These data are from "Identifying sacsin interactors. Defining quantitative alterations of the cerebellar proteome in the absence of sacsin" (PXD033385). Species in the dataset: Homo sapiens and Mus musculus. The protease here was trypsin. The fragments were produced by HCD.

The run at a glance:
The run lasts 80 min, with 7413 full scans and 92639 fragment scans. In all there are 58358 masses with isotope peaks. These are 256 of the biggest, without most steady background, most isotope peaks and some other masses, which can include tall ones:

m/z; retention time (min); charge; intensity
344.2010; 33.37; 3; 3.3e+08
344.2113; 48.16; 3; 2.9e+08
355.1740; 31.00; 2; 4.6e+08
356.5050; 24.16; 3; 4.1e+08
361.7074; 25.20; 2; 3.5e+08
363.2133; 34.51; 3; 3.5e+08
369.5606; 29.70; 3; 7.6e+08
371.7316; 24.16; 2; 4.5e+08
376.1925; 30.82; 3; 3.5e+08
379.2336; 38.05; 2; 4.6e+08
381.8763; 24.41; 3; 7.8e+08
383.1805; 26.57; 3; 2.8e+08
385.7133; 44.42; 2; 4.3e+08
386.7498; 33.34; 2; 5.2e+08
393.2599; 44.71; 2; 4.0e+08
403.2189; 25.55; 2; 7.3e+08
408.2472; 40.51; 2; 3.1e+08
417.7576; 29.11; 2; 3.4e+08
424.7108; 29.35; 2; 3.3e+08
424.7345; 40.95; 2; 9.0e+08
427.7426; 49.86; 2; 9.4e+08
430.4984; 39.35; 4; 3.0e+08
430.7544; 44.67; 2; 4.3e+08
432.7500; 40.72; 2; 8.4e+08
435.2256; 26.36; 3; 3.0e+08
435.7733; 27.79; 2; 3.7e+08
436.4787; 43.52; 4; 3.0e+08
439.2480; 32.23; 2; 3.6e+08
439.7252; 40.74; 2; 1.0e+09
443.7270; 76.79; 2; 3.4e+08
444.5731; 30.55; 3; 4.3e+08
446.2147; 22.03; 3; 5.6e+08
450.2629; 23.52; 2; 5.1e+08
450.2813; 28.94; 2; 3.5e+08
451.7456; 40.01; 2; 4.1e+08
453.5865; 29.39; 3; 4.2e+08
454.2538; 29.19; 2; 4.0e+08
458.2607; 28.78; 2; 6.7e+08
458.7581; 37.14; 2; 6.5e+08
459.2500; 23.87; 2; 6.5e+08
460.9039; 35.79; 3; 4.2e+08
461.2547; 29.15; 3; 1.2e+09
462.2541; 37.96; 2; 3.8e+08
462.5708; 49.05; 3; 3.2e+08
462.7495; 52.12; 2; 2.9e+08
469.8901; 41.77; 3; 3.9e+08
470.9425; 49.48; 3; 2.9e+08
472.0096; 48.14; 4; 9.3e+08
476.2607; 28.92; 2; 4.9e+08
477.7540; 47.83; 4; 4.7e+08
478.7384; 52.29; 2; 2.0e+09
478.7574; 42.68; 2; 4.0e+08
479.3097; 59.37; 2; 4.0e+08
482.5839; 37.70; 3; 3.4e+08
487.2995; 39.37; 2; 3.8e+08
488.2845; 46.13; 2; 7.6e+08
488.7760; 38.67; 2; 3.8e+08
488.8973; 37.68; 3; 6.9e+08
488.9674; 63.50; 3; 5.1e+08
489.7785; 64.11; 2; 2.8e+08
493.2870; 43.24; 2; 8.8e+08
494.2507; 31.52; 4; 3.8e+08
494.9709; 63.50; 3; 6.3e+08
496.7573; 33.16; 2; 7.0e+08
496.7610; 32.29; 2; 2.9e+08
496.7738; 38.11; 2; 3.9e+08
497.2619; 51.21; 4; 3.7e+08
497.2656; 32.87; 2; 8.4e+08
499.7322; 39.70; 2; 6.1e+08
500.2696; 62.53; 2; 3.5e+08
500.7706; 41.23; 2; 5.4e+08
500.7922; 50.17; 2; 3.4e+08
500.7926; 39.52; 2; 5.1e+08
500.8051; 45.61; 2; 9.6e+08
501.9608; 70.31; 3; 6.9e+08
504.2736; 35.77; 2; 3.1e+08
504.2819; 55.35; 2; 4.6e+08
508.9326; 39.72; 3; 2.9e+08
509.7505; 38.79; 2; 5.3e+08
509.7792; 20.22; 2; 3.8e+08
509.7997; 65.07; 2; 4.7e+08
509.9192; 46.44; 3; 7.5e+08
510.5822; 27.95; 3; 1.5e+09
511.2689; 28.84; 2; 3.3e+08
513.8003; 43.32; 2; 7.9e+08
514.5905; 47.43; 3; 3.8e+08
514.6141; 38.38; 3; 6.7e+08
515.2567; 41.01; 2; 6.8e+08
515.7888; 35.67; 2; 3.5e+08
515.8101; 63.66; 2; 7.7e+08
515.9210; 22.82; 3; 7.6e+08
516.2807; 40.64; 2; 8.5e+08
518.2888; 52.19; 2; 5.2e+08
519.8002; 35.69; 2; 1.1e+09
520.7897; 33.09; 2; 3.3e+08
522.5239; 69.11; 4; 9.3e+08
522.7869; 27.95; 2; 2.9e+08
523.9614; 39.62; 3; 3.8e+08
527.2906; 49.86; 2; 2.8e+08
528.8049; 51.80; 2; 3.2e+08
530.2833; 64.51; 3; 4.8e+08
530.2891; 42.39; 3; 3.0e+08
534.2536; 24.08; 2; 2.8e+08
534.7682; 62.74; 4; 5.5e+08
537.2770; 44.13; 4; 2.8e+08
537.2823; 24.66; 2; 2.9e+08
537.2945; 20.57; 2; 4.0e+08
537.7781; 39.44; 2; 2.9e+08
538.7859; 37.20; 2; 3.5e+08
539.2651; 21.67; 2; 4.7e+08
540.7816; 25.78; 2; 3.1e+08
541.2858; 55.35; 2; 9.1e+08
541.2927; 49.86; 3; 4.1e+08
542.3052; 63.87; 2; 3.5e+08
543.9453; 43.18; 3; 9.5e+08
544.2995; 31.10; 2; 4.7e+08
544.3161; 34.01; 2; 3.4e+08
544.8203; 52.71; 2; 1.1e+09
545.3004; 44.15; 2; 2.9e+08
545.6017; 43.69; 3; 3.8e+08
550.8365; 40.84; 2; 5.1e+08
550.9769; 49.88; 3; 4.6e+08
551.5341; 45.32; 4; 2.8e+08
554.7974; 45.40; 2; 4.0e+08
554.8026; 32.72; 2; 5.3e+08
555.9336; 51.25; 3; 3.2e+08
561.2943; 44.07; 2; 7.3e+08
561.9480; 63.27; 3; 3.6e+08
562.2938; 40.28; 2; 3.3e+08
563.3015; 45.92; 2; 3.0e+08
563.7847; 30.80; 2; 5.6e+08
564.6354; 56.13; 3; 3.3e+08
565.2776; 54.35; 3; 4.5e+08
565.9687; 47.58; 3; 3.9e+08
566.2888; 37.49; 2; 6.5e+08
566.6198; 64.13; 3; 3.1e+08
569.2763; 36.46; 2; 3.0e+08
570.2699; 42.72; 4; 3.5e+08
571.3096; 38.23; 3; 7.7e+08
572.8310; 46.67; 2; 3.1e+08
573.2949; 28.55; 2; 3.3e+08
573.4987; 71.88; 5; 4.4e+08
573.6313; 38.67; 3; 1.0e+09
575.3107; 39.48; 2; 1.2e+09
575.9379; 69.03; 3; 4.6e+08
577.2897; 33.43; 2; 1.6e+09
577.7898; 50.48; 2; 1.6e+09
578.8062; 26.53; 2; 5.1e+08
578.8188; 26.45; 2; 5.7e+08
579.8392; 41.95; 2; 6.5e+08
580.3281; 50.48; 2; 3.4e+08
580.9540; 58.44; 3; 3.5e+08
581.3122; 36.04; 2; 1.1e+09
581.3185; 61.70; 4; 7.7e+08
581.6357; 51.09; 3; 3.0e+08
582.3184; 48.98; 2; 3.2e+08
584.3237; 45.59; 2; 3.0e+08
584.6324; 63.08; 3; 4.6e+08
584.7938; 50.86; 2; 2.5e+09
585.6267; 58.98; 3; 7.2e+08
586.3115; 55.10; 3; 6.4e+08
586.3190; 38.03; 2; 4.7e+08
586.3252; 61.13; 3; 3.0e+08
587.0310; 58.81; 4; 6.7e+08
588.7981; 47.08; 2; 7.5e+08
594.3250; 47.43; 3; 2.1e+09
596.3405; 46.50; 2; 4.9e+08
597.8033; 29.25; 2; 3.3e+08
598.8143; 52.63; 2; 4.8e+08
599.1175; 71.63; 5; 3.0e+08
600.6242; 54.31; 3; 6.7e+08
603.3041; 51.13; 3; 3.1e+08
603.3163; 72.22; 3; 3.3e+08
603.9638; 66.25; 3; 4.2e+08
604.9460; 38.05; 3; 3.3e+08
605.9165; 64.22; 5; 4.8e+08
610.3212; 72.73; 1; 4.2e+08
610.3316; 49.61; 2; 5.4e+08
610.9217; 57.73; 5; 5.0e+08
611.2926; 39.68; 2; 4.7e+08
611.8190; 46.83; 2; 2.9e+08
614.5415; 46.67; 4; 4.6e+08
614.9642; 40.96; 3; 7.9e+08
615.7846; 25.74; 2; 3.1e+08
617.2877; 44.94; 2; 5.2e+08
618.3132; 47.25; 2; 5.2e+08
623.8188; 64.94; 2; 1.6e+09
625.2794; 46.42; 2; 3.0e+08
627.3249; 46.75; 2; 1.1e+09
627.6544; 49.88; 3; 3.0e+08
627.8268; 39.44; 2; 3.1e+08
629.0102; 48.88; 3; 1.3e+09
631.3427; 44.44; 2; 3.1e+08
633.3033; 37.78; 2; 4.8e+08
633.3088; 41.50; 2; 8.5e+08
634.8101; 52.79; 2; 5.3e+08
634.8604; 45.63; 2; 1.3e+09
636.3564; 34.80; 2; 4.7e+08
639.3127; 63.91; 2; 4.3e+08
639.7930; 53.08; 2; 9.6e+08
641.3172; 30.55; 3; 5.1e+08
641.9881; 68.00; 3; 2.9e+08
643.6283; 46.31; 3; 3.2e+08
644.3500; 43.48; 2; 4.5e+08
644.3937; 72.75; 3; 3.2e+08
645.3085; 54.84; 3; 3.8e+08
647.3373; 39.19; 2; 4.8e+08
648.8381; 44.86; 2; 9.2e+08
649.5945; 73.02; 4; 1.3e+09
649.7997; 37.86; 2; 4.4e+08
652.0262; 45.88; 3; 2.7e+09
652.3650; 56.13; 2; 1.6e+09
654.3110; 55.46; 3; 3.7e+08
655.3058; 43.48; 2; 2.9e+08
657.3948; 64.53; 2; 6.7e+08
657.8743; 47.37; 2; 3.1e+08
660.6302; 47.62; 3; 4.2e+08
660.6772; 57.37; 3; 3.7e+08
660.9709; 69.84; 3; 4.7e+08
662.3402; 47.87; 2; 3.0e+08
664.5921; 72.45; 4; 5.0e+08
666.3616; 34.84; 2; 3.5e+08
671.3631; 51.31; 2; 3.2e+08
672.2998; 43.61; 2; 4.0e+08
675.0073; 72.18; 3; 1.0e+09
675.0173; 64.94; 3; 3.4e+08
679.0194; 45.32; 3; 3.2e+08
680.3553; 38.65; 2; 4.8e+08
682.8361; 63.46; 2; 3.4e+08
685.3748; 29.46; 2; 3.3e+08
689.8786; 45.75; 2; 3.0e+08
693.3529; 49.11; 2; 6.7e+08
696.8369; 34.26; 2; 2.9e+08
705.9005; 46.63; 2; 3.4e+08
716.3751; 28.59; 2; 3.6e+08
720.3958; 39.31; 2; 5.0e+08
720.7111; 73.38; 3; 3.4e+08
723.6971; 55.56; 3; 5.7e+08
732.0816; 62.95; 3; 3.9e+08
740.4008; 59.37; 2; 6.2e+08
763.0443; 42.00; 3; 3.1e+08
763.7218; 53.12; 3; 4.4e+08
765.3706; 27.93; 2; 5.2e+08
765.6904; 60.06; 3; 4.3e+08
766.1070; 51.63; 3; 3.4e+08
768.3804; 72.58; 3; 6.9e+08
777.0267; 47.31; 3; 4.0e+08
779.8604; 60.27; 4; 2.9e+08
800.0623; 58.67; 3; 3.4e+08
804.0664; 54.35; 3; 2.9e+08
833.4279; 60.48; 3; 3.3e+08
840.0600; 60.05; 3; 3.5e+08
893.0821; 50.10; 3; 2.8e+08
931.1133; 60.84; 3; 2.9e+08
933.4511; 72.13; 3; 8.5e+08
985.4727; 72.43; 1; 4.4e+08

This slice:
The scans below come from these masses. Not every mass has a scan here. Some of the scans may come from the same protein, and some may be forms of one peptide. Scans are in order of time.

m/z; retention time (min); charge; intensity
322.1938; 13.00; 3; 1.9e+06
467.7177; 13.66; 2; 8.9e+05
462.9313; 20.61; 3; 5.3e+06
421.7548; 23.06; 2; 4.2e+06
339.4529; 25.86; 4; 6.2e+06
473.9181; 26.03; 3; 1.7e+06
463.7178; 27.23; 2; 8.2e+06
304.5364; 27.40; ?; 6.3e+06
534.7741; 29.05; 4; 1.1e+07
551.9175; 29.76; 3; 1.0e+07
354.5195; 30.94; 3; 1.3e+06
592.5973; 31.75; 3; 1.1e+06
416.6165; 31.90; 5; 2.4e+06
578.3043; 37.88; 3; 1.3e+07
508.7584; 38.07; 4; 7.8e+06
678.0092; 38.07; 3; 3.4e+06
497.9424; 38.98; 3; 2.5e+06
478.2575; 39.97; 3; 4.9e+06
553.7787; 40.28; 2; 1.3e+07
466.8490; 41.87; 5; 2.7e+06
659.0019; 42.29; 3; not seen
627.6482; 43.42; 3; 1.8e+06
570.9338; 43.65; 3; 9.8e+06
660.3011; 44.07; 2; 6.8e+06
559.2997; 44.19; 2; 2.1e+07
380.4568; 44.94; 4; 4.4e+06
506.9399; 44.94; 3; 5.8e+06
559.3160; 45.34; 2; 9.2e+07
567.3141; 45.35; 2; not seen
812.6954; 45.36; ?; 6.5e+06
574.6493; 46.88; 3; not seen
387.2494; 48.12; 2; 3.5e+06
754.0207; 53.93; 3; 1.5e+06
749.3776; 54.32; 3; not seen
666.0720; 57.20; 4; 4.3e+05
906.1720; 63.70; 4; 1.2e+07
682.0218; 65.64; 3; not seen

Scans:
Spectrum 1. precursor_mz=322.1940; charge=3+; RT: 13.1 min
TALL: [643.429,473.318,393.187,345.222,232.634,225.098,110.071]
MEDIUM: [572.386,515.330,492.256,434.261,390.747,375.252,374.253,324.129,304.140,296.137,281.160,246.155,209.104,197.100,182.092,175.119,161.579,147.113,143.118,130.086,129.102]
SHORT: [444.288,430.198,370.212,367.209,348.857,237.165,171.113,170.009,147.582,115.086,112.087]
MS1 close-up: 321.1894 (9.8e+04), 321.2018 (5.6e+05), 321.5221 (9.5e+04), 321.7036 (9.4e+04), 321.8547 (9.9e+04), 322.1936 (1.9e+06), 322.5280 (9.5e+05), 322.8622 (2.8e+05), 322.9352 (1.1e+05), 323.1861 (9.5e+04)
Explained peaks:
y1	147.113
y3	374.253
y4	473.318
y4++	237.165
y5	572.386
y6	643.429
y7++	390.747
y8++	434.261
b3++	161.579
b4	393.187
b4++	197.100
b5	492.256
y1-H2O	129.102
y1-NH3	130.086
b3-H2O	304.140
internal AV-CO	143.118
internal AV	171.113
internal HA	209.104
internal SH	225.098
internal SHA	296.137
immonium H	110.071
immonium R-NH3	112.087
Suggested sequence: PSHAVVARK
ID confidence: secure, 99%
From: Serotransferrin (Tf, Q921I1)

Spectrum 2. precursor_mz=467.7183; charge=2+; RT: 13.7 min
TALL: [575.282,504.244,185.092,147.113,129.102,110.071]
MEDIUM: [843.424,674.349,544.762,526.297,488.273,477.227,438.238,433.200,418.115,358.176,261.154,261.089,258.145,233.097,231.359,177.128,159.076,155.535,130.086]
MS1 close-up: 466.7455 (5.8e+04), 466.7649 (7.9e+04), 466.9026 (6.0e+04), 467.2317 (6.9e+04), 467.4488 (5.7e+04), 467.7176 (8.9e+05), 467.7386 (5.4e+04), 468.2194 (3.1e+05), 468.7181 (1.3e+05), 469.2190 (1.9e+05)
Explained peaks:
y1	147.113
y2	261.154
y4	433.200
y5	504.244
y6	575.282
y7	674.349
b2	261.089
y1-H2O	129.102
y1-NH3	130.086
y3-H2O	358.176
a2	233.097
Suggested sequence: EMVAAGDNK
ID confidence: secure, 99%
From: Glutaminase kidney isoform, mitochondrial (Gls, D3Z7P3)

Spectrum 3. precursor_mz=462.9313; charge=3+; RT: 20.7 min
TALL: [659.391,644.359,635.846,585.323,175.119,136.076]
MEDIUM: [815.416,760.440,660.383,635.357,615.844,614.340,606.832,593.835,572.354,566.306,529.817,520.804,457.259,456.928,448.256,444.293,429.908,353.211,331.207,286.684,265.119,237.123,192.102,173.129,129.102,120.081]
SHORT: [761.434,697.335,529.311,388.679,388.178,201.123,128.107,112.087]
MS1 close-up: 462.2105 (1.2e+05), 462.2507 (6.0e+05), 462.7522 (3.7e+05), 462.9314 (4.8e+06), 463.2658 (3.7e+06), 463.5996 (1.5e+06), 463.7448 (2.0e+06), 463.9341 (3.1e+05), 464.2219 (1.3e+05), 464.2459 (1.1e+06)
Explained peaks:
y1	175.119
y4++	286.684
y8++	529.311
y8+++	353.211
y9++	593.835
y10++	644.359
y10+++	429.908
b2	201.123
b7	815.416
b10++	606.832
y8-NH3++	520.804
y9-NH3++	585.323
y10-H2O++	635.357
y10-NH3++	635.846
a2	173.129
p-H2O+++	456.928
p-NH3+++	457.259
immonium R-NH3	112.087
y8++ 13C	529.817
Suggested sequence: VTELRSELQRR
ID confidence: secure, 99%
From: Heterogeneous nuclear ribonucleoprotein U-like protein 2 (Hnrnpul2, Q00PI9)

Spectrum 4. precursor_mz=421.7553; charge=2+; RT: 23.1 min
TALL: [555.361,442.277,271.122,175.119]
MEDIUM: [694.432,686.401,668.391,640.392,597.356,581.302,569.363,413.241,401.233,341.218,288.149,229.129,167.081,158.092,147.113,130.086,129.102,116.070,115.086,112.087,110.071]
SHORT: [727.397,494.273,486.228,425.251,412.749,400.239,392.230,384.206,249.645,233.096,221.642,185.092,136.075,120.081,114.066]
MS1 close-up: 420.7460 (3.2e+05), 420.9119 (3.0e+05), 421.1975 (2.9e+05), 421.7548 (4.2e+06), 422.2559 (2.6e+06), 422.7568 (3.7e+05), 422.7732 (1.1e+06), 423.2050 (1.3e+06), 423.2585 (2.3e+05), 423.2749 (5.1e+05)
Explained peaks:
y1	175.119
y4	442.277
y4++	221.642
y5	555.361
b2	288.149
b3	401.233
b4++	249.645
b5	597.356
b6	668.391
y1-NH3	158.092
y2-NH3	229.129
y4-NH3	425.251
y6-NH3	694.432
b2-NH3	271.122
b3-NH3	384.206
a5	569.363
a6	640.392
p-H2O++	412.749
p-NH3++	413.241
immonium R-NH3	112.087
Suggested sequence: MRIPVAR
ID confidence: probable, 95%
From: Kinesin-like protein KIF21A (Kif21a, Q9QXL2) (or a close relative)

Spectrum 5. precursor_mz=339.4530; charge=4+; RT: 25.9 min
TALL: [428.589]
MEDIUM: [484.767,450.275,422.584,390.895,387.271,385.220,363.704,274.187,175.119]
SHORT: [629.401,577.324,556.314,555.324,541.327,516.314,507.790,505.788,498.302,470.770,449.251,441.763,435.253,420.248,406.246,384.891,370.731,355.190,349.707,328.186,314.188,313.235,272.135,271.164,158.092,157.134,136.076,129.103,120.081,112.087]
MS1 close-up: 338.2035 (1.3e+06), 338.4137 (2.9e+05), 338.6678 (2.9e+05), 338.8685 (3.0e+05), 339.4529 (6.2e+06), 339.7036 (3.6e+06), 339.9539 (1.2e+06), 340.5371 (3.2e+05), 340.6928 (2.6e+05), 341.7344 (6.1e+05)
Explained peaks:
y1	175.119
y2	274.187
y3	387.271
y4	516.314
y5	629.401
y7++	450.275
y8++	507.790
y9+++	390.895
y10+++	428.589
b6++	363.704
b7++	420.248
b8++	484.767
y1-NH3	158.092
y4-H2O	498.302
y7-NH3++	441.763
y9-NH3++	577.324
b6-NH3++	355.190
a2	157.134
a3	313.235
internal RD	272.135
internal LRD	385.220
immonium R-NH3	112.087
Suggested sequence: ALRDNRIELVR
ID confidence: secure, 99%
From: Cell adhesion molecule 2 (Cadm2, Q8BLQ9)

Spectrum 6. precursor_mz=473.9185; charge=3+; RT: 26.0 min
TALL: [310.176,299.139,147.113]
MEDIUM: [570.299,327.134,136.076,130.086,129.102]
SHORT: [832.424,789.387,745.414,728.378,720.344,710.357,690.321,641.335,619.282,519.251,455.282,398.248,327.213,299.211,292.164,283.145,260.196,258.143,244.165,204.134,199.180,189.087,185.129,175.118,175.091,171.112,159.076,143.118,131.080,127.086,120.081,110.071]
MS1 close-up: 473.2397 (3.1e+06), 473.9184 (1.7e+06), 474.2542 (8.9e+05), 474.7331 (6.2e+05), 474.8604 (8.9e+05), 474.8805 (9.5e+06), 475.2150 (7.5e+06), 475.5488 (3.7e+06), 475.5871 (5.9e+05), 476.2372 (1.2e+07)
Explained peaks:
y1	147.113
y2	260.196
y1-H2O	129.102
y1-NH3	130.086
Suggested sequence: RATTGDASESALLK
ID confidence: uncertain, 60%
From: Sodium/potassium-transporting ATPase subunit alpha-4 (Atp1a4, Q9WV27), if the peptide is right
Likely also present: SAVAWEER (2+), giving b2 159.076, y1 175.118, b3 258.143, y4 619.282, y5 690.321, y6 789.387

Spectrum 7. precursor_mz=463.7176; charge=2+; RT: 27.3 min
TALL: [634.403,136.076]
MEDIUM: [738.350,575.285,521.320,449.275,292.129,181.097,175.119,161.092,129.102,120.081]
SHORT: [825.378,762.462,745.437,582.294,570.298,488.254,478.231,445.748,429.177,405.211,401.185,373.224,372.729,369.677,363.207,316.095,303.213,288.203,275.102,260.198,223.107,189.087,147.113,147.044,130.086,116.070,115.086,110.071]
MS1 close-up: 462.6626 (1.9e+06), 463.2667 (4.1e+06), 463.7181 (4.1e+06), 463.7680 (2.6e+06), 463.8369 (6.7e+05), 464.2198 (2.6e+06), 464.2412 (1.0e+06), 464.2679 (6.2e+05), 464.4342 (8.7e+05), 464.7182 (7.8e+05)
Explained peaks:
y1	147.113
y2	260.198
y3	363.207
y4	478.231
y5	575.285
y6	738.350
y6++	369.677
y7	825.378
b2	189.087
y1-H2O	129.102
y1-NH3	130.086
a2	161.092
internal PDC	316.095
internal PDCI	429.177
immonium Y	136.076
Suggested sequence: TSYPDCIK
ID confidence: secure, 99%
From: Serotransferrin (Tf, Q921I1)

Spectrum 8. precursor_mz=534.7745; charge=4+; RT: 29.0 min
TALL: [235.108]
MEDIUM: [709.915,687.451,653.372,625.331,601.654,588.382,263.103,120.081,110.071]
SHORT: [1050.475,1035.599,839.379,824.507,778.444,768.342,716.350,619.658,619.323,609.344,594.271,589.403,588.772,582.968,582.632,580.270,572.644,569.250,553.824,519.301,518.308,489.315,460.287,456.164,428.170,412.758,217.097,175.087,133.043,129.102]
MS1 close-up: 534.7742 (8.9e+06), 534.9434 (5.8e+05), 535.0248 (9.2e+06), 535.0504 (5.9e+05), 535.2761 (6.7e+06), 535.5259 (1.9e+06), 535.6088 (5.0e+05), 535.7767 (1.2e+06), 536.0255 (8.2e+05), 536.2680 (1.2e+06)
Explained peaks:
y4	489.315
y5	588.382
y6	687.451
y7	824.507
y7++	412.758
y9	1035.599
y9++	518.308
y10++	553.824
y12++	653.372
y13++	709.915
y14++	778.444
y14+++	519.301
y15+++	572.644
y16+++	601.654
y17+++	625.331
b2	263.103
y1-H2O	129.102
y11-NH3++	609.344
a2	235.108
internal ASC[Carbamidomethyl]H	456.164
immonium H	110.071
immonium F	120.081
immonium C(cam)	133.043
Suggested sequence: DFASC[Carbamidomethyl]HLAQAPNHVVVSRK
ID confidence: secure, 99%
From: Serotransferrin (Tf, Q921I1)

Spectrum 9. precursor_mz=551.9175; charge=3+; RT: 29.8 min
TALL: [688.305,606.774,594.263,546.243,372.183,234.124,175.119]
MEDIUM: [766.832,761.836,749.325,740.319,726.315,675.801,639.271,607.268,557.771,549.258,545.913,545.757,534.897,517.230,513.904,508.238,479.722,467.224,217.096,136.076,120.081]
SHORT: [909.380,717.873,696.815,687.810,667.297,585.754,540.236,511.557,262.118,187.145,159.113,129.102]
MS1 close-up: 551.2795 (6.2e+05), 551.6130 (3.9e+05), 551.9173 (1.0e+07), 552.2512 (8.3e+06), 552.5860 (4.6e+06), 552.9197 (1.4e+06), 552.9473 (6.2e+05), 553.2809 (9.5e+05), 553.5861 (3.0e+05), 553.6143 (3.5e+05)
Explained peaks:
y1	175.119
y3	467.224
y5	639.271
y7++	479.722
y8++	557.771
y10++	696.815
y11+++	513.904
b2	262.118
b7++	508.238
b9++	594.263
b10++	675.801
b11++	740.319
y8-NH3++	549.258
y9-NH3++	606.774
y10-H2O++	687.810
y10-NH3++	688.305
y11-NH3++	761.836
b9-NH3++	585.754
a2	234.124
p-H2O+++	545.913
p-NH3+++	546.243
immonium F	120.081
immonium Y	136.076
Suggested sequence: NFYDRYRGDYER
ID confidence: secure, 99%
From: Heterogeneous nuclear ribonucleoprotein U-like protein 2 (Hnrnpul2, Q00PI9)

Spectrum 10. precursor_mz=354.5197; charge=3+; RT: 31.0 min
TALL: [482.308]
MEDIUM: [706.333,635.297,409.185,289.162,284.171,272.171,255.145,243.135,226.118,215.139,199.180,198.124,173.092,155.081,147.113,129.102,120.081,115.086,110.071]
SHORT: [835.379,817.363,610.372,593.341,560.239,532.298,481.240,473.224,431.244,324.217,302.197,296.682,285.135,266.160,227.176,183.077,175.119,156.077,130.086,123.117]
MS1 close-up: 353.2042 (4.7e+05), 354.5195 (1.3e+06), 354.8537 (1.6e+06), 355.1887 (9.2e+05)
Explained peaks:
y1	147.113
y2	284.171
y3	431.244
y5	635.297
y6	706.333
y7	835.379
b2	227.176
y1-H2O	129.102
y1-NH3	130.086
y2-H2O	266.160
y7-H2O	817.363
y7-H2O++	409.185
a2	199.180
immonium H	110.071
immonium F	120.081
Suggested sequence: LLEACTFHK
ID confidence: secure, 99%
From: Serotransferrin (Tf, Q921I1)

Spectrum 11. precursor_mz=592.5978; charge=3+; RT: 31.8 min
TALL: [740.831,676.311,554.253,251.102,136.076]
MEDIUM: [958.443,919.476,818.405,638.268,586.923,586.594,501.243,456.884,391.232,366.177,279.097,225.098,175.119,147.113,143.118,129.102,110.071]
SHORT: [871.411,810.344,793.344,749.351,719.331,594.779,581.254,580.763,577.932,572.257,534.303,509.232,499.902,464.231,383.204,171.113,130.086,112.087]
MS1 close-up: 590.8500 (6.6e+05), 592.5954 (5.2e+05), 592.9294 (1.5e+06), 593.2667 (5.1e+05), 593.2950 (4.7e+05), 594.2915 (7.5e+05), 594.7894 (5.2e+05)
Explained peaks:
y1	175.119
y3	501.243
y9+++	456.884
y10++	749.351
y10+++	499.902
y11+++	554.253
b2	279.097
b8++	580.763
b9++	638.268
y8-NH3++	594.779
y9-NH3++	676.311
y10-NH3++	740.831
b8-NH3++	572.257
a2	251.102
p-H2O+++	586.594
p-NH3+++	586.923
immonium R-NH3	112.087
immonium Y	136.076
Suggested sequence: DYEYNRYRDYYR
ID confidence: probable, 90%
From: Heterogeneous nuclear ribonucleoprotein U-like protein 2 (Hnrnpul2, Q00PI9)

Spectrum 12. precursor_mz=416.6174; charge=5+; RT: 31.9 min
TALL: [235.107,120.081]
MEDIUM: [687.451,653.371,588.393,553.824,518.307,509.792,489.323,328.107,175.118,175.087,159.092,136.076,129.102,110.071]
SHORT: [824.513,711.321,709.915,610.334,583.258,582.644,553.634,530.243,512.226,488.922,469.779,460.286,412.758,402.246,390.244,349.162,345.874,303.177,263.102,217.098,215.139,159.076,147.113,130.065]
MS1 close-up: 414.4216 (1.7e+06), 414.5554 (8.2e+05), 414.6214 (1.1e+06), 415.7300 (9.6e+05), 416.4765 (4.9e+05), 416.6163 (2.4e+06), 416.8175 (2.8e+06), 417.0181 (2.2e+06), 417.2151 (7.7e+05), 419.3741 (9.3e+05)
Against scan 8, the neutral mass is about 57.02 Da lighter. Shared peaks include scan 8's b2, y6, y7, y7++, y9++, y10++, y12++ and y13++. Moved by the same mass, divided by the ion's charge: scan 8's y15+++ to 553.634, y16+++ to 582.644.
Explained peaks:
y1	147.113
y3	390.244
y6	687.451
y7	824.513
y7++	412.758
y8++	469.779
y9++	518.307
y9+++	345.874
y10++	553.824
y12++	653.371
y13++	709.915
y15+++	553.634
y16+++	582.644
b2	263.102
y1-H2O	129.102
y9-NH3++	509.792
a2	235.107
internal AS	159.076
internal SCH	328.107
internal PNH	349.162
immonium H	110.071
immonium F	120.081
Suggested sequence: DFASCHLAQAPNHVVVSRK
ID confidence: secure, 99%
From: Serotransferrin (Tf, Q921I1)

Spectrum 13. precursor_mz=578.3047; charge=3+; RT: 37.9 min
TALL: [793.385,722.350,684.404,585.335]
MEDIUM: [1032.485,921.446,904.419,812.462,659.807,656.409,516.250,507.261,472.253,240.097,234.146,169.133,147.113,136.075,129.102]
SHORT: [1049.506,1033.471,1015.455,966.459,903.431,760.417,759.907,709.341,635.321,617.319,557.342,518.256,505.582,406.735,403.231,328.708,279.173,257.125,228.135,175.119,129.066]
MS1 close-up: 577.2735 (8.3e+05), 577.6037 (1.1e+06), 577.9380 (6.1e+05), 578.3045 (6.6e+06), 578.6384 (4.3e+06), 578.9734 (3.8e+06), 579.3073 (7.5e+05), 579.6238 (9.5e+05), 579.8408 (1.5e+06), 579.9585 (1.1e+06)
Explained peaks:
y1	147.113
y2	234.146
y4	507.261
y5	635.321
y6	722.350
y7	793.385
y8	921.446
y9	1049.506
b4	472.253
b5	585.335
b6	684.404
b7	812.462
b7++	406.735
y1-H2O	129.102
y8-H2O	903.431
y8-NH3	904.419
y9-NH3	1032.485
y9-H2O++	516.250
a5	557.342
a6	656.409
internal VQ	228.135
internal QQ	257.125
Suggested sequence: SRDLLVQQASQC[Carbamidomethyl]LSK
ID confidence: secure, 99%
From: Heterogeneous nuclear ribonucleoprotein U-like protein 2 (Hnrnpul2, Q00PI9)

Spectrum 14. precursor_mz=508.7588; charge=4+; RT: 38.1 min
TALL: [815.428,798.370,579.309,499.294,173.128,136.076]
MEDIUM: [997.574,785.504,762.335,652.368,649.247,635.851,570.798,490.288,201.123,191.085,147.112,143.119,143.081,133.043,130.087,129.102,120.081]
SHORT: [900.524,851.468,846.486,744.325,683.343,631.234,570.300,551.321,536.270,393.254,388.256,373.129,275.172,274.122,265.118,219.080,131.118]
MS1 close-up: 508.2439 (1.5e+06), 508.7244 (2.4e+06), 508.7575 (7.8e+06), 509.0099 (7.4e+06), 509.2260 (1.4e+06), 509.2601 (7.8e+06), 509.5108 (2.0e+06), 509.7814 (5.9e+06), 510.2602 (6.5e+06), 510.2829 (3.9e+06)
Explained peaks:
y1	147.112
y7	785.504
y7++	393.254
y8	900.524
y9	997.574
y9++	499.294
y10++	579.309
y11++	635.851
b3	373.129
b5	649.247
b6	762.335
y1-H2O	129.102
y1-NH3	130.087
y9-H2O++	490.288
y10-H2O++	570.300
y10-NH3++	570.798
b5-H2O	631.234
b6-H2O	744.325
immonium F	120.081
immonium C(cam)	133.043
Suggested sequence: QEDFELLC[Carbamidomethyl]PDGTRKPVK
ID confidence: secure, 99%
From: Serotransferrin (Tf, Q921I1)

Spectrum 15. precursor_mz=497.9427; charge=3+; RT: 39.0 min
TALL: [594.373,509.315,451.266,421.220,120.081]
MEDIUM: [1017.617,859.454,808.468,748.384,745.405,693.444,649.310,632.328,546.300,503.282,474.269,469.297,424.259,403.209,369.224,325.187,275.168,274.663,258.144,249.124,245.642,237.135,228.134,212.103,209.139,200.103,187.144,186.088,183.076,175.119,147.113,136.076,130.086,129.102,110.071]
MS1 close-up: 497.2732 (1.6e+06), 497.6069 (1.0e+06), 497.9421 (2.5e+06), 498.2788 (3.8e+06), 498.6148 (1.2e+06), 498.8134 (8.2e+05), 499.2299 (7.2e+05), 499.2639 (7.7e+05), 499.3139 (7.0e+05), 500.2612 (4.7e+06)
Explained peaks:
y1	147.113
y6	649.310
y7	748.384
b4	451.266
b5++	274.663
y1-H2O	129.102
y1-NH3	130.086
immonium H	110.071
Suggested sequence: HSLLPPVVDTTQGK
ID confidence: probable, 85%
From: Carboxylesterase 1C (Ces1c, P23953)

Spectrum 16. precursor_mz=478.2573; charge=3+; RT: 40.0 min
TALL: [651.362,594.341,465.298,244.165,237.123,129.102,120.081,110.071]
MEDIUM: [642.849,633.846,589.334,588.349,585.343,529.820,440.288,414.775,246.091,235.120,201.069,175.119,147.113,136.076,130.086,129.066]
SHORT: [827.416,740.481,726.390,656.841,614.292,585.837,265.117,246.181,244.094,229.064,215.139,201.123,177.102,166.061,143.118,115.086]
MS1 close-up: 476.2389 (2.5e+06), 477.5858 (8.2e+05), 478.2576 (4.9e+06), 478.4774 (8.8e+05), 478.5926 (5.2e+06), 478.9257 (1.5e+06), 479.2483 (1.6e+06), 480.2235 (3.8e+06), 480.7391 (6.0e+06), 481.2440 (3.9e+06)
Explained peaks:
y1	175.119
y7++	414.775
y8++	465.298
y9++	529.820
y10++	594.341
y11++	651.362
b2	246.091
y6-NH3	740.481
y11-NH3++	642.849
b2-NH3	229.064
internal SL	201.123
internal NE	244.094
Suggested sequence: MNEETASLLLRR
ID confidence: secure, 99%
From: Carboxylesterase 1C (Ces1c, P23953)

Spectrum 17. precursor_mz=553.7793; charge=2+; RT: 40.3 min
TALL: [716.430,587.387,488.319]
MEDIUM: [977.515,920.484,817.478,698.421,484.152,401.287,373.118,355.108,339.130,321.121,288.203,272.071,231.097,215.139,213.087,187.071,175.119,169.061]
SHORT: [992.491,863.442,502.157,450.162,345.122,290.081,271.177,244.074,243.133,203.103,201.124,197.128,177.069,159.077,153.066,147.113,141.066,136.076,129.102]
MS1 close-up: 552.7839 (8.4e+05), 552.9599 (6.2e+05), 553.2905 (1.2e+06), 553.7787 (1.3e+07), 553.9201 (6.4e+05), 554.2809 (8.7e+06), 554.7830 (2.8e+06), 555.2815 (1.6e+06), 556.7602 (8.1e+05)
Explained peaks:
y1	175.119
y2	288.203
y3	401.287
y4	488.319
y5	587.387
y6	716.430
y7	817.478
y8	920.484
y9	977.515
b2	187.071
b3	290.081
y2-NH3	271.177
y6-H2O	698.421
b2-H2O	169.061
b3-H2O	272.071
b4-H2O	373.118
b5-H2O	502.157
a2	159.077
internal SL	201.124
internal TE-CO	203.103
internal TE-H2O	213.087
internal TE	231.097
Suggested sequence: EGCTEVSLLR
ID confidence: secure, 99%
From: Heterogeneous nuclear ribonucleoprotein U-like protein 2 (Hnrnpul2, Q00PI9)

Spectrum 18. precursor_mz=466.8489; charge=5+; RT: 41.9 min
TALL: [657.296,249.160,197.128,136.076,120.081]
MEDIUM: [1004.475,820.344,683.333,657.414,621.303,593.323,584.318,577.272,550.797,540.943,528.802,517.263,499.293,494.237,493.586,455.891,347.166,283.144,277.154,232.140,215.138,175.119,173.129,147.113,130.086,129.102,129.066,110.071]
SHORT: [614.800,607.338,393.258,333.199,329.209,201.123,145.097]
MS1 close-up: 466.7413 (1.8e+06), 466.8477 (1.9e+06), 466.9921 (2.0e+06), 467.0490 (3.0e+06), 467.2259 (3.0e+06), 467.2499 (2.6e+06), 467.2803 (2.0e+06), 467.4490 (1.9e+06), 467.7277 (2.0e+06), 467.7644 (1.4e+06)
Relative to scan 14, this peptide measures about 298.20 Da heavier. Shared peaks include scan 14's y1, y7++ and y9++.
Explained peaks:
y1	147.113
y7++	393.258
y9++	499.293
y9+++	333.199
y10++	550.797
y11++	607.338
b8	1004.475
y1-H2O	129.102
y1-NH3	130.086
immonium F	120.081
Suggested sequence: NLKQEDFELLCPDGTRKPVK
ID confidence: probable, 90%
From: Serotransferrin (Tf, Q921I1)

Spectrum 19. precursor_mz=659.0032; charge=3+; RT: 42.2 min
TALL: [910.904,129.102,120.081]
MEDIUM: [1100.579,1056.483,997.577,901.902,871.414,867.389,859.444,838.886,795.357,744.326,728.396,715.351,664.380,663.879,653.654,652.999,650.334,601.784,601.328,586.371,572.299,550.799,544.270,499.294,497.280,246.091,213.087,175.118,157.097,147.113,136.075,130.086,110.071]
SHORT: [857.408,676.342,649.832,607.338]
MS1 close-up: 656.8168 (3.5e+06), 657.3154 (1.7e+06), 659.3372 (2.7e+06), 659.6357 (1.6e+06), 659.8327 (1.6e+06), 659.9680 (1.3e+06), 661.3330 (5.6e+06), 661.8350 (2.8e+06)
Against scan 14, the neutral mass is about 57.02 Da lighter. Shared peaks include scan 14's y1, y9 and y9++. Shifted by that mass, divided by the ion's charge: scan 14's y10++ to 550.799, y11++ to 607.338.
Explained peaks:
y1	147.113
y9	997.577
y9++	499.294
y10	1100.579
y10++	550.799
y11++	607.338
y12++	663.879
y13++	728.396
y15++	859.444
y1-H2O	129.102
y1-NH3	130.086
b6-H2O	744.326
b7-H2O	857.408
p-H2O+++	652.999
immonium F	120.081
y12++ 13C	664.380
Suggested sequence: QEDFELLCPDGTRKPVK
ID confidence: probable, 90%
From: Serotransferrin (Tf, Q921I1)

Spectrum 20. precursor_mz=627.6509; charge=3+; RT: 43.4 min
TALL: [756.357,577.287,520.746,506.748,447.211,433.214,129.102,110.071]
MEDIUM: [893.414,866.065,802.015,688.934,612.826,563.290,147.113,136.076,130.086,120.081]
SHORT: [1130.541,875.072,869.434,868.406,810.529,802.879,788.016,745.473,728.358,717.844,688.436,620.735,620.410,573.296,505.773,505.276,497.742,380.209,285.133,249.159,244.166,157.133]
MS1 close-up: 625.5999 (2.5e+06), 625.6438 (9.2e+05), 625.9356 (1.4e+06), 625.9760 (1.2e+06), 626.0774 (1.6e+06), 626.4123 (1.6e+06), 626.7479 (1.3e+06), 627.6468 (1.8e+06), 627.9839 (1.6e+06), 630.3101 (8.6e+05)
Explained peaks:
y1	147.113
y8++	506.748
y12++	717.844
y15+++	573.296
b8	869.434
y1-H2O	129.102
y1-NH3	130.086
y8-H2O++	497.742
a2	249.159
immonium H	110.071
immonium Y	136.076
Suggested sequence: YLGLHGLDNRAYEMTK
ID confidence: uncertain, 60%
From: A-type potassium channel modulatory protein DPP6 (Dpp6, Q9Z218), if the peptide is right

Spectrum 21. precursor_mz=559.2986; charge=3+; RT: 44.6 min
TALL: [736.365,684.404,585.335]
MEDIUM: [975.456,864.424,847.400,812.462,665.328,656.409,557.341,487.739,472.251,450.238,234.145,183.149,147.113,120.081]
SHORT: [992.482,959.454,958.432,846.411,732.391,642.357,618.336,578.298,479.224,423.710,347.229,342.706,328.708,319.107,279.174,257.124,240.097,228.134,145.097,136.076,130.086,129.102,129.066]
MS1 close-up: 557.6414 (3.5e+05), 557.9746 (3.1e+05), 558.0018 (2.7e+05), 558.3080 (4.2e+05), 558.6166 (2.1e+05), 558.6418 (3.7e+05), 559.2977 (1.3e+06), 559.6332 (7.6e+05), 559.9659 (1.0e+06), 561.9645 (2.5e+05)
Compared with scan 13, this peptide measures about 57.02 Da lighter. Recurring here: that scan's b4, b5, b6, b7, y1 and y2. Moved by the same mass: scan 13's y4 to 450.238, y5 to 578.298, y6 to 665.328, y7 to 736.365, y8 to 864.424.
Explained peaks:
y1	147.113
y2	234.145
y3	347.229
y4	450.238
y5	578.298
y6	665.328
y7	736.365
y8	864.424
y9	992.482
b4	472.251
b5	585.335
b6	684.404
b6++	342.706
b7	812.462
y1-H2O	129.102
y1-NH3	130.086
y8-H2O	846.411
y8-NH3	847.400
y8-H2O++	423.710
y9-NH3	975.456
y9-H2O++	487.739
a5	557.341
a6	656.409
internal VQ	228.134
internal QQ	257.124
internal SQC	319.107
Suggested sequence: SRDLLVQQASQCLSK
ID confidence: secure, 99%
From: Heterogeneous nuclear ribonucleoprotein U-like protein 2 (Hnrnpul2, Q00PI9)

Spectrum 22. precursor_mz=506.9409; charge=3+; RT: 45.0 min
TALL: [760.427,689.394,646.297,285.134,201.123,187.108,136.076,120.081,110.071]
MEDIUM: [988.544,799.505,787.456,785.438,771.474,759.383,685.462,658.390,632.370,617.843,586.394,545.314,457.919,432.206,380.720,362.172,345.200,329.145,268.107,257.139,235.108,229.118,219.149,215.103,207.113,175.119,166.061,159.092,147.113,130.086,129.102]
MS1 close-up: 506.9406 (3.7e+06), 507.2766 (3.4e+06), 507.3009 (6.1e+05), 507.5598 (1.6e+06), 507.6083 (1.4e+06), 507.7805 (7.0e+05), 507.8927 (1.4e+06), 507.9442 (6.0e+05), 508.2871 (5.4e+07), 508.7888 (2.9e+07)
Explained peaks:
y1	147.113
y5	632.370
y6	689.394
y6++	345.200
y7	760.427
y7++	380.720
y9	988.544
y11++	617.843
y12+++	457.919
b2	285.134
b3	432.206
b5	646.297
b6	759.383
y1-H2O	129.102
y1-NH3	130.086
a2	257.139
internal DL-CO	201.123
internal DL	229.118
internal FVD	362.172
immonium H	110.071
immonium F	120.081
Suggested sequence: FHFVDLAGSERLK
ID confidence: secure, 99%
From: Kinesin-like protein KIF21A (Kif21a, Q9QXL2) (or a close relative)
Likely also present: DVNVAIAAIK (2+), giving b2 215.103, b3 329.145, y6 586.394, y7 685.462, y8 799.505

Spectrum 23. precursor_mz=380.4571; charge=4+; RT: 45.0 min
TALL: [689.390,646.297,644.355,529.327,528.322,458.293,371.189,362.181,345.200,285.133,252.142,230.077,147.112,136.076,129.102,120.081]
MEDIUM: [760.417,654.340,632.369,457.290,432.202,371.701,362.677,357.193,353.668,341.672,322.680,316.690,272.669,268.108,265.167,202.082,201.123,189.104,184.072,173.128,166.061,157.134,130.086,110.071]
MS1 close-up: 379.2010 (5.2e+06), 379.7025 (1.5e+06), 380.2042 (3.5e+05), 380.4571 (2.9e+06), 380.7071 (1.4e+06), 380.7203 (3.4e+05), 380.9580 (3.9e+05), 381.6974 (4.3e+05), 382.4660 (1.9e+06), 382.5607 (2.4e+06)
The same neutral mass as scan 22, in a different charge state and at about the same time. The peaks in common include that scan's b2, b3, b5, y1, y5, y6 and y6++.
Explained peaks:
y1	147.112
y5	632.369
y5++	316.690
y6	689.390
y6++	345.200
b2	285.133
b3	432.202
b5	646.297
y1-H2O	129.102
y1-NH3	130.086
b6-H2O++	371.189
immonium H	110.071
immonium F	120.081
Suggested sequence: FHFVDLAGSERLK
ID confidence: secure, 99%
From: Kinesin-like protein KIF21A (Kif21a, Q9QXL2) (or a close relative)

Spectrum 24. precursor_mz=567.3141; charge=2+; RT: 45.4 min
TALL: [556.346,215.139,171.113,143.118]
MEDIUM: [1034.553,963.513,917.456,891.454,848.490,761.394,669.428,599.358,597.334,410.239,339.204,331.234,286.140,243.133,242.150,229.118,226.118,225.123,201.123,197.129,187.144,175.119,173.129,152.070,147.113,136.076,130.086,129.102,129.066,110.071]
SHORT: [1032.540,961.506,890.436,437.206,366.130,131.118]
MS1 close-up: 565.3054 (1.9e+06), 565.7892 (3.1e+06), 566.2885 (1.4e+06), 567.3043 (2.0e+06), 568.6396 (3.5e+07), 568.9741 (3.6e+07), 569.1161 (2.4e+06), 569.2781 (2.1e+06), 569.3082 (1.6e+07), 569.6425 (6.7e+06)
Explained peaks: no ion series assigned
Suggested sequence: not identified

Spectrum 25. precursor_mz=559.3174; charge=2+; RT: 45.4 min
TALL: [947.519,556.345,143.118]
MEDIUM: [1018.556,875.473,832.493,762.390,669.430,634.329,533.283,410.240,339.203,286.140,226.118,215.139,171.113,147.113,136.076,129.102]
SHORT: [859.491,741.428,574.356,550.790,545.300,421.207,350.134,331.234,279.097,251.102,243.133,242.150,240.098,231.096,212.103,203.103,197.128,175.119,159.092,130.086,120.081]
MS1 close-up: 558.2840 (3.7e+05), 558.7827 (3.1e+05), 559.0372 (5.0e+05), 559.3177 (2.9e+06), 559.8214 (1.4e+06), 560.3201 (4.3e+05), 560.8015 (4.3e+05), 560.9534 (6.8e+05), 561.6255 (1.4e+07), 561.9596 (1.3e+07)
Explained peaks:
y1	147.113
y3	331.234
y5	556.345
y6	669.430
y7	832.493
y8	947.519
y9	1018.556
b2	171.113
b3	286.140
y1-H2O	129.102
y1-NH3	130.086
a2	143.118
internal PQ	226.118
internal QL	242.150
internal DY-CO	251.102
internal DY	279.097
internal IPQ	339.203
internal ADY	350.134
internal PQLA	410.240
immonium Y	136.076
Suggested sequence: VADYIPQLAK
ID confidence: secure, 99%
From: Glutaminase kidney isoform, mitochondrial (Gls, D3Z7P3)

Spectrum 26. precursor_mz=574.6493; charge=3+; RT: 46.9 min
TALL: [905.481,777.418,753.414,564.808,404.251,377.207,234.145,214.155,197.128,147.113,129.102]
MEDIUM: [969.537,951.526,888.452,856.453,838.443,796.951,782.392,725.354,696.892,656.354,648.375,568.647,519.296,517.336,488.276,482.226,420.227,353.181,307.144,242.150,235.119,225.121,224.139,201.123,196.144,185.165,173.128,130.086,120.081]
Explained peaks:
y1	147.113
y2	307.144
y3	420.227
y4	519.296
y5	656.354
y6	753.414
y6++	377.207
y12++	696.892
y14++	796.951
b8	856.453
b9	969.537
y1-H2O	129.102
y1-NH3	130.086
b7-H2O	725.354
b8-H2O	838.443
b9-H2O	951.526
p-H2O+++	568.647
Suggested sequence: ESLADRALLPHVLC[Carbamidomethyl]K
ID confidence: secure, 99%
From: Heterogeneous nuclear ribonucleoprotein U-like protein 2 (Hnrnpul2, Q00PI9)
Likely also present: QLQEMLGLSK (2+), giving y2 234.145, b2 242.150, y4 404.251, y5 517.336, y6 648.375, y7 777.418, y8 905.481

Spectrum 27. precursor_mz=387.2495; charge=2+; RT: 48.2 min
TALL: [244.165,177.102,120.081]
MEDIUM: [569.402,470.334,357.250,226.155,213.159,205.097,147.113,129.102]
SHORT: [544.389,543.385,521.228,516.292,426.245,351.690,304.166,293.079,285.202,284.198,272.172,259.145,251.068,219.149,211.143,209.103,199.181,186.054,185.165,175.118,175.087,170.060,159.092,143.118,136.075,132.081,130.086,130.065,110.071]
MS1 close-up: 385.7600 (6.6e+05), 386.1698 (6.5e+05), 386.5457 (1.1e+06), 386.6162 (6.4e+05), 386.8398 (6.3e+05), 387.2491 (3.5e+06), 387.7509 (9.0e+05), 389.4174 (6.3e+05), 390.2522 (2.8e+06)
Explained peaks:
y1	147.113
y2	244.165
y3	357.250
y4	470.334
y5	569.402
y5++	285.202
b2	205.097
b3	304.166
y1-H2O	129.102
y1-NH3	130.086
y2-H2O	226.155
a2	177.102
internal VL-CO	185.165
internal LP	211.143
internal VL	213.159
immonium F	120.081
Suggested sequence: GFVLLPK
ID confidence: secure, 99%
From: Coronin-7 (Coro7, Q9D2V7)

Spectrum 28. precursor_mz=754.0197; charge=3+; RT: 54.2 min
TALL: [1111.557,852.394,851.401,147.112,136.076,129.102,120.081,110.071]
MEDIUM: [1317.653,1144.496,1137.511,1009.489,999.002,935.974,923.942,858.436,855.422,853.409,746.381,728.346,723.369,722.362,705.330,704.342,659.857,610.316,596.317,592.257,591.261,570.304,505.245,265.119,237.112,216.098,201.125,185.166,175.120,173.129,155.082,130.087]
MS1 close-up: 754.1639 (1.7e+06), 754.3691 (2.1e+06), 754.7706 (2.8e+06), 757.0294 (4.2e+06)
Explained peaks: no ion series assigned
Suggested sequence: no confident match

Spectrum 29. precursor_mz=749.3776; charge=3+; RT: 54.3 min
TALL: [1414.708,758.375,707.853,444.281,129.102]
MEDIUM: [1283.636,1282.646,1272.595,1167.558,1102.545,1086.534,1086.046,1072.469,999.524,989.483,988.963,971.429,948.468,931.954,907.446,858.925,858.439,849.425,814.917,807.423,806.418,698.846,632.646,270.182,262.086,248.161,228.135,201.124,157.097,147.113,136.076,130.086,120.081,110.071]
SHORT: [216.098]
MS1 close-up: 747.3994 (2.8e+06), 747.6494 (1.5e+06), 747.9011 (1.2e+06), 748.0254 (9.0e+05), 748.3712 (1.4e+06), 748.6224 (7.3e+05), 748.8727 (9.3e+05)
Explained peaks:
y1	147.113
y2	248.161
y4	444.281
y7	807.423
y10	1102.545
y13	1414.708
y13++	707.853
y14++	758.375
y15++	814.917
y16++	858.439
y17++	931.954
y18++	988.963
b2	157.097
b3	270.182
y1-NH3	130.086
y13-H2O++	698.846
y16-H2O++	849.425
y20-H2O++	1086.046
y20-NH3++	1086.534
a2	129.102
internal SL	201.124
internal SQ	216.098
internal LN	228.135
internal NM[Oxidation]	262.086
immonium H	110.071
immonium F	120.081
Suggested sequence: GVLNM[Oxidation]SLTPSQGTHTFDPVTK
ID confidence: secure, 99%
From: AP-3 complex subunit mu-2 (Ap3m2, Q8R2R9)

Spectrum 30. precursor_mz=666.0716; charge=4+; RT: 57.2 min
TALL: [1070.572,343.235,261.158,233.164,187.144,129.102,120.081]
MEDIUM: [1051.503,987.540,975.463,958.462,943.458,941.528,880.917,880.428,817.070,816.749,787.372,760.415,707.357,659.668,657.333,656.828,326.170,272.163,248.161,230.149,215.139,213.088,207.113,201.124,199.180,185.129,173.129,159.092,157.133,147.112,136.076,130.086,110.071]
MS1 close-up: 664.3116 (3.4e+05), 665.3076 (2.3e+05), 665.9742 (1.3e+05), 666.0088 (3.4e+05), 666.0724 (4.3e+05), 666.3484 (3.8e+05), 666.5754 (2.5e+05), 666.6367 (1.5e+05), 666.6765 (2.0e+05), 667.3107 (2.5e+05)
Explained peaks:
y1	147.112
y2	248.161
y12++	656.828
y13++	707.357
y14++	787.372
y16++	880.428
y18++	958.462
y19++	1051.503
y1-H2O	129.102
y1-NH3	130.086
y2-H2O	230.149
a2	207.113
internal PDL	326.170
immonium H	110.071
immonium F	120.081
immonium W	159.092
y12++ 13C	657.333
Suggested sequence: FSPDLWGVSVC[Carbamidomethyl]TVDGQRHSIGDTK
ID confidence: probable, 90%
From: Glutaminase kidney isoform, mitochondrial (Gls, D3Z7P3)

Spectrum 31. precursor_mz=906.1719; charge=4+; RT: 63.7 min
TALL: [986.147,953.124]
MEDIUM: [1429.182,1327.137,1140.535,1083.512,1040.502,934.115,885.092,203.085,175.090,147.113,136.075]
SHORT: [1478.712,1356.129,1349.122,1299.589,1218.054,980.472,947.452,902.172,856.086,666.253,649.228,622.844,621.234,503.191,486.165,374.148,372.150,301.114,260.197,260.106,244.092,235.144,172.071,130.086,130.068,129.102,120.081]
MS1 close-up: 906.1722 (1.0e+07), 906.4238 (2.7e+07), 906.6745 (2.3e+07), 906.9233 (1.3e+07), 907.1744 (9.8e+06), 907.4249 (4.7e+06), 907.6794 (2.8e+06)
Explained peaks:
y1	147.113
y2	260.197
y10++	622.844
y22+++	856.086
y23++	1327.137
y23+++	885.092
y24+++	934.115
y25++	1429.182
y25+++	953.124
y26++	1478.712
y26+++	986.147
y27+++	1040.502
y28+++	1083.512
b2	203.085
b3	260.106
b4	374.148
b5	503.191
b6	666.253
y1-H2O	129.102
y1-NH3	130.086
b5-NH3	486.165
b6-NH3	649.228
a2	175.090
internal GN	172.071
internal NE	244.092
internal GNE	301.114
internal AGNE	372.150
immonium F	120.081
immonium Y	136.075
Suggested sequence: MAGNEYVGFSNATFQSERESGDRNFAIGYYLK
ID confidence: probable, 90%
From: Glutaminase kidney isoform, mitochondrial (Gls, D3Z7P3)

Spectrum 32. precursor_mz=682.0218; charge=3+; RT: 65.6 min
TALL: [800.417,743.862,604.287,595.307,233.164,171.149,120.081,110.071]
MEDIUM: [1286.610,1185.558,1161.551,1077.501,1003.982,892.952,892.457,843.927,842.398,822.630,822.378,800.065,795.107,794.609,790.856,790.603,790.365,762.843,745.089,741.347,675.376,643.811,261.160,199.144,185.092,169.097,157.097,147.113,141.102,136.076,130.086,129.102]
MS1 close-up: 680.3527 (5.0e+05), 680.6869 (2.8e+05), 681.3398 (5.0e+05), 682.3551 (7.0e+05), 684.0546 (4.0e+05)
Explained peaks:
y5	604.287
y6	741.347
y7	842.398
y10	1185.558
y11	1286.610
y11++	643.811
y13++	743.862
y14++	800.417
y15++	843.927
y16++	892.457
y16+++	595.307
b2	261.160
a2	233.164
internal PS-CO	157.097
internal PS	185.092
immonium H	110.071
immonium F	120.081
y16++ 13C	892.952
Suggested sequence: LFPSLSITTELTHPSNMR
ID confidence: secure, 99%
From: Potassium channel subfamily T member 1 (Kcnt1, Q6ZPR4)

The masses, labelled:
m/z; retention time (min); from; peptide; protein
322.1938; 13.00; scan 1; PSHAVVARK; Tf
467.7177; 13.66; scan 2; EMVAAGDNK; Gls
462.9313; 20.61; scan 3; VTELRSELQRR; Hnrnpul2
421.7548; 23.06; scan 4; MRIPVAR; Kif21a (or a close relative)
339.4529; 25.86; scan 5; ALRDNRIELVR; Cadm2
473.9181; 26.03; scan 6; RATTGDASESALLK (uncertain); Atp1a4, if the peptide is right
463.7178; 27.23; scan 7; TSYPDCIK; Tf
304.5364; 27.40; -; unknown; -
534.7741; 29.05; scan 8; DFASC[Carbamidomethyl]HLAQAPNHVVVSRK; Tf
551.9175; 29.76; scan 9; NFYDRYRGDYER; Hnrnpul2
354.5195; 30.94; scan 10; LLEACTFHK; Tf
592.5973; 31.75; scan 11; DYEYNRYRDYYR; Hnrnpul2
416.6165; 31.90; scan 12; DFASCHLAQAPNHVVVSRK; Tf
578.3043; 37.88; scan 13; SRDLLVQQASQC[Carbamidomethyl]LSK; Hnrnpul2
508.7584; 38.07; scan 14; QEDFELLC[Carbamidomethyl]PDGTRKPVK; Tf
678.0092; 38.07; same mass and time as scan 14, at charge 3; QEDFELLC[Carbamidomethyl]PDGTRKPVK; Tf
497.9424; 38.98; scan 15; HSLLPPVVDTTQGK; Ces1c
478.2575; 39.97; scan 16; MNEETASLLLRR; Ces1c
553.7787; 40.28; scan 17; EGCTEVSLLR; Hnrnpul2
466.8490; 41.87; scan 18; NLKQEDFELLCPDGTRKPVK; Tf
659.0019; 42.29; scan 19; QEDFELLCPDGTRKPVK; Tf
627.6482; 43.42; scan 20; YLGLHGLDNRAYEMTK (uncertain); Dpp6, if the peptide is right
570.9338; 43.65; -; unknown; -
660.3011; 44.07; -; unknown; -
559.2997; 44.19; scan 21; SRDLLVQQASQCLSK; Hnrnpul2
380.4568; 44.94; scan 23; FHFVDLAGSERLK; Kif21a (or a close relative)
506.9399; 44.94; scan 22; FHFVDLAGSERLK; Kif21a (or a close relative)
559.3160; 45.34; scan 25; VADYIPQLAK; Gls
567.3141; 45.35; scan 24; unknown; -
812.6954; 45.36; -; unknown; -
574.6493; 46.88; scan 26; ESLADRALLPHVLC[Carbamidomethyl]K; Hnrnpul2
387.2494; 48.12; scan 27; GFVLLPK; Coro7
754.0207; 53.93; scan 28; unknown; -
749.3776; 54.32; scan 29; GVLNM[Oxidation]SLTPSQGTHTFDPVTK; Ap3m2
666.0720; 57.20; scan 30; FSPDLWGVSVC[Carbamidomethyl]TVDGQRHSIGDTK; Gls
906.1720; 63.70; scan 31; MAGNEYVGFSNATFQSERESGDRNFAIGYYLK; Gls
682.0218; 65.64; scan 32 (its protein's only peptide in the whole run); LFPSLSITTELTHPSNMR; Kcnt1 (rests on one peptide)

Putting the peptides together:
- Scans 1, 7, 8, 10, 12, 14, 18 and 19: 6 peptides of Serotransferrin (Tf, Q921I1). These scans cover residues 62-69, 266-274, 573-611 and 688-696 of its 697 residues.
- Scans 2, 25, 30 and 31: 4 peptides of Glutaminase kidney isoform, mitochondrial (Gls, D3Z7P3). These scans cover residues 127-135, 251-284 and 370-401 of its 674 residues.
- Scans 3, 9, 11, 13, 17, 21 and 26: 6 peptides of Heterogeneous nuclear ribonucleoprotein U-like protein 2 (Hnrnpul2, Q00PI9). These scans cover residues 8-18, 304-313, 390-404, 505-519, 687-698 and 703-714 of its 745 residues.
- Scans 4, 22 and 23: 2 peptides of Kinesin-like protein KIF21A (Kif21a, Q9QXL2). These scans cover residues 270-282 and 884-890 of its 1672 residues. Each could also come from a close relative.
- Scans 15 and 16: 2 peptides of Carboxylesterase 1C (Ces1c, P23953). These scans cover residues 19-32 and 360-371 of its 554 residues.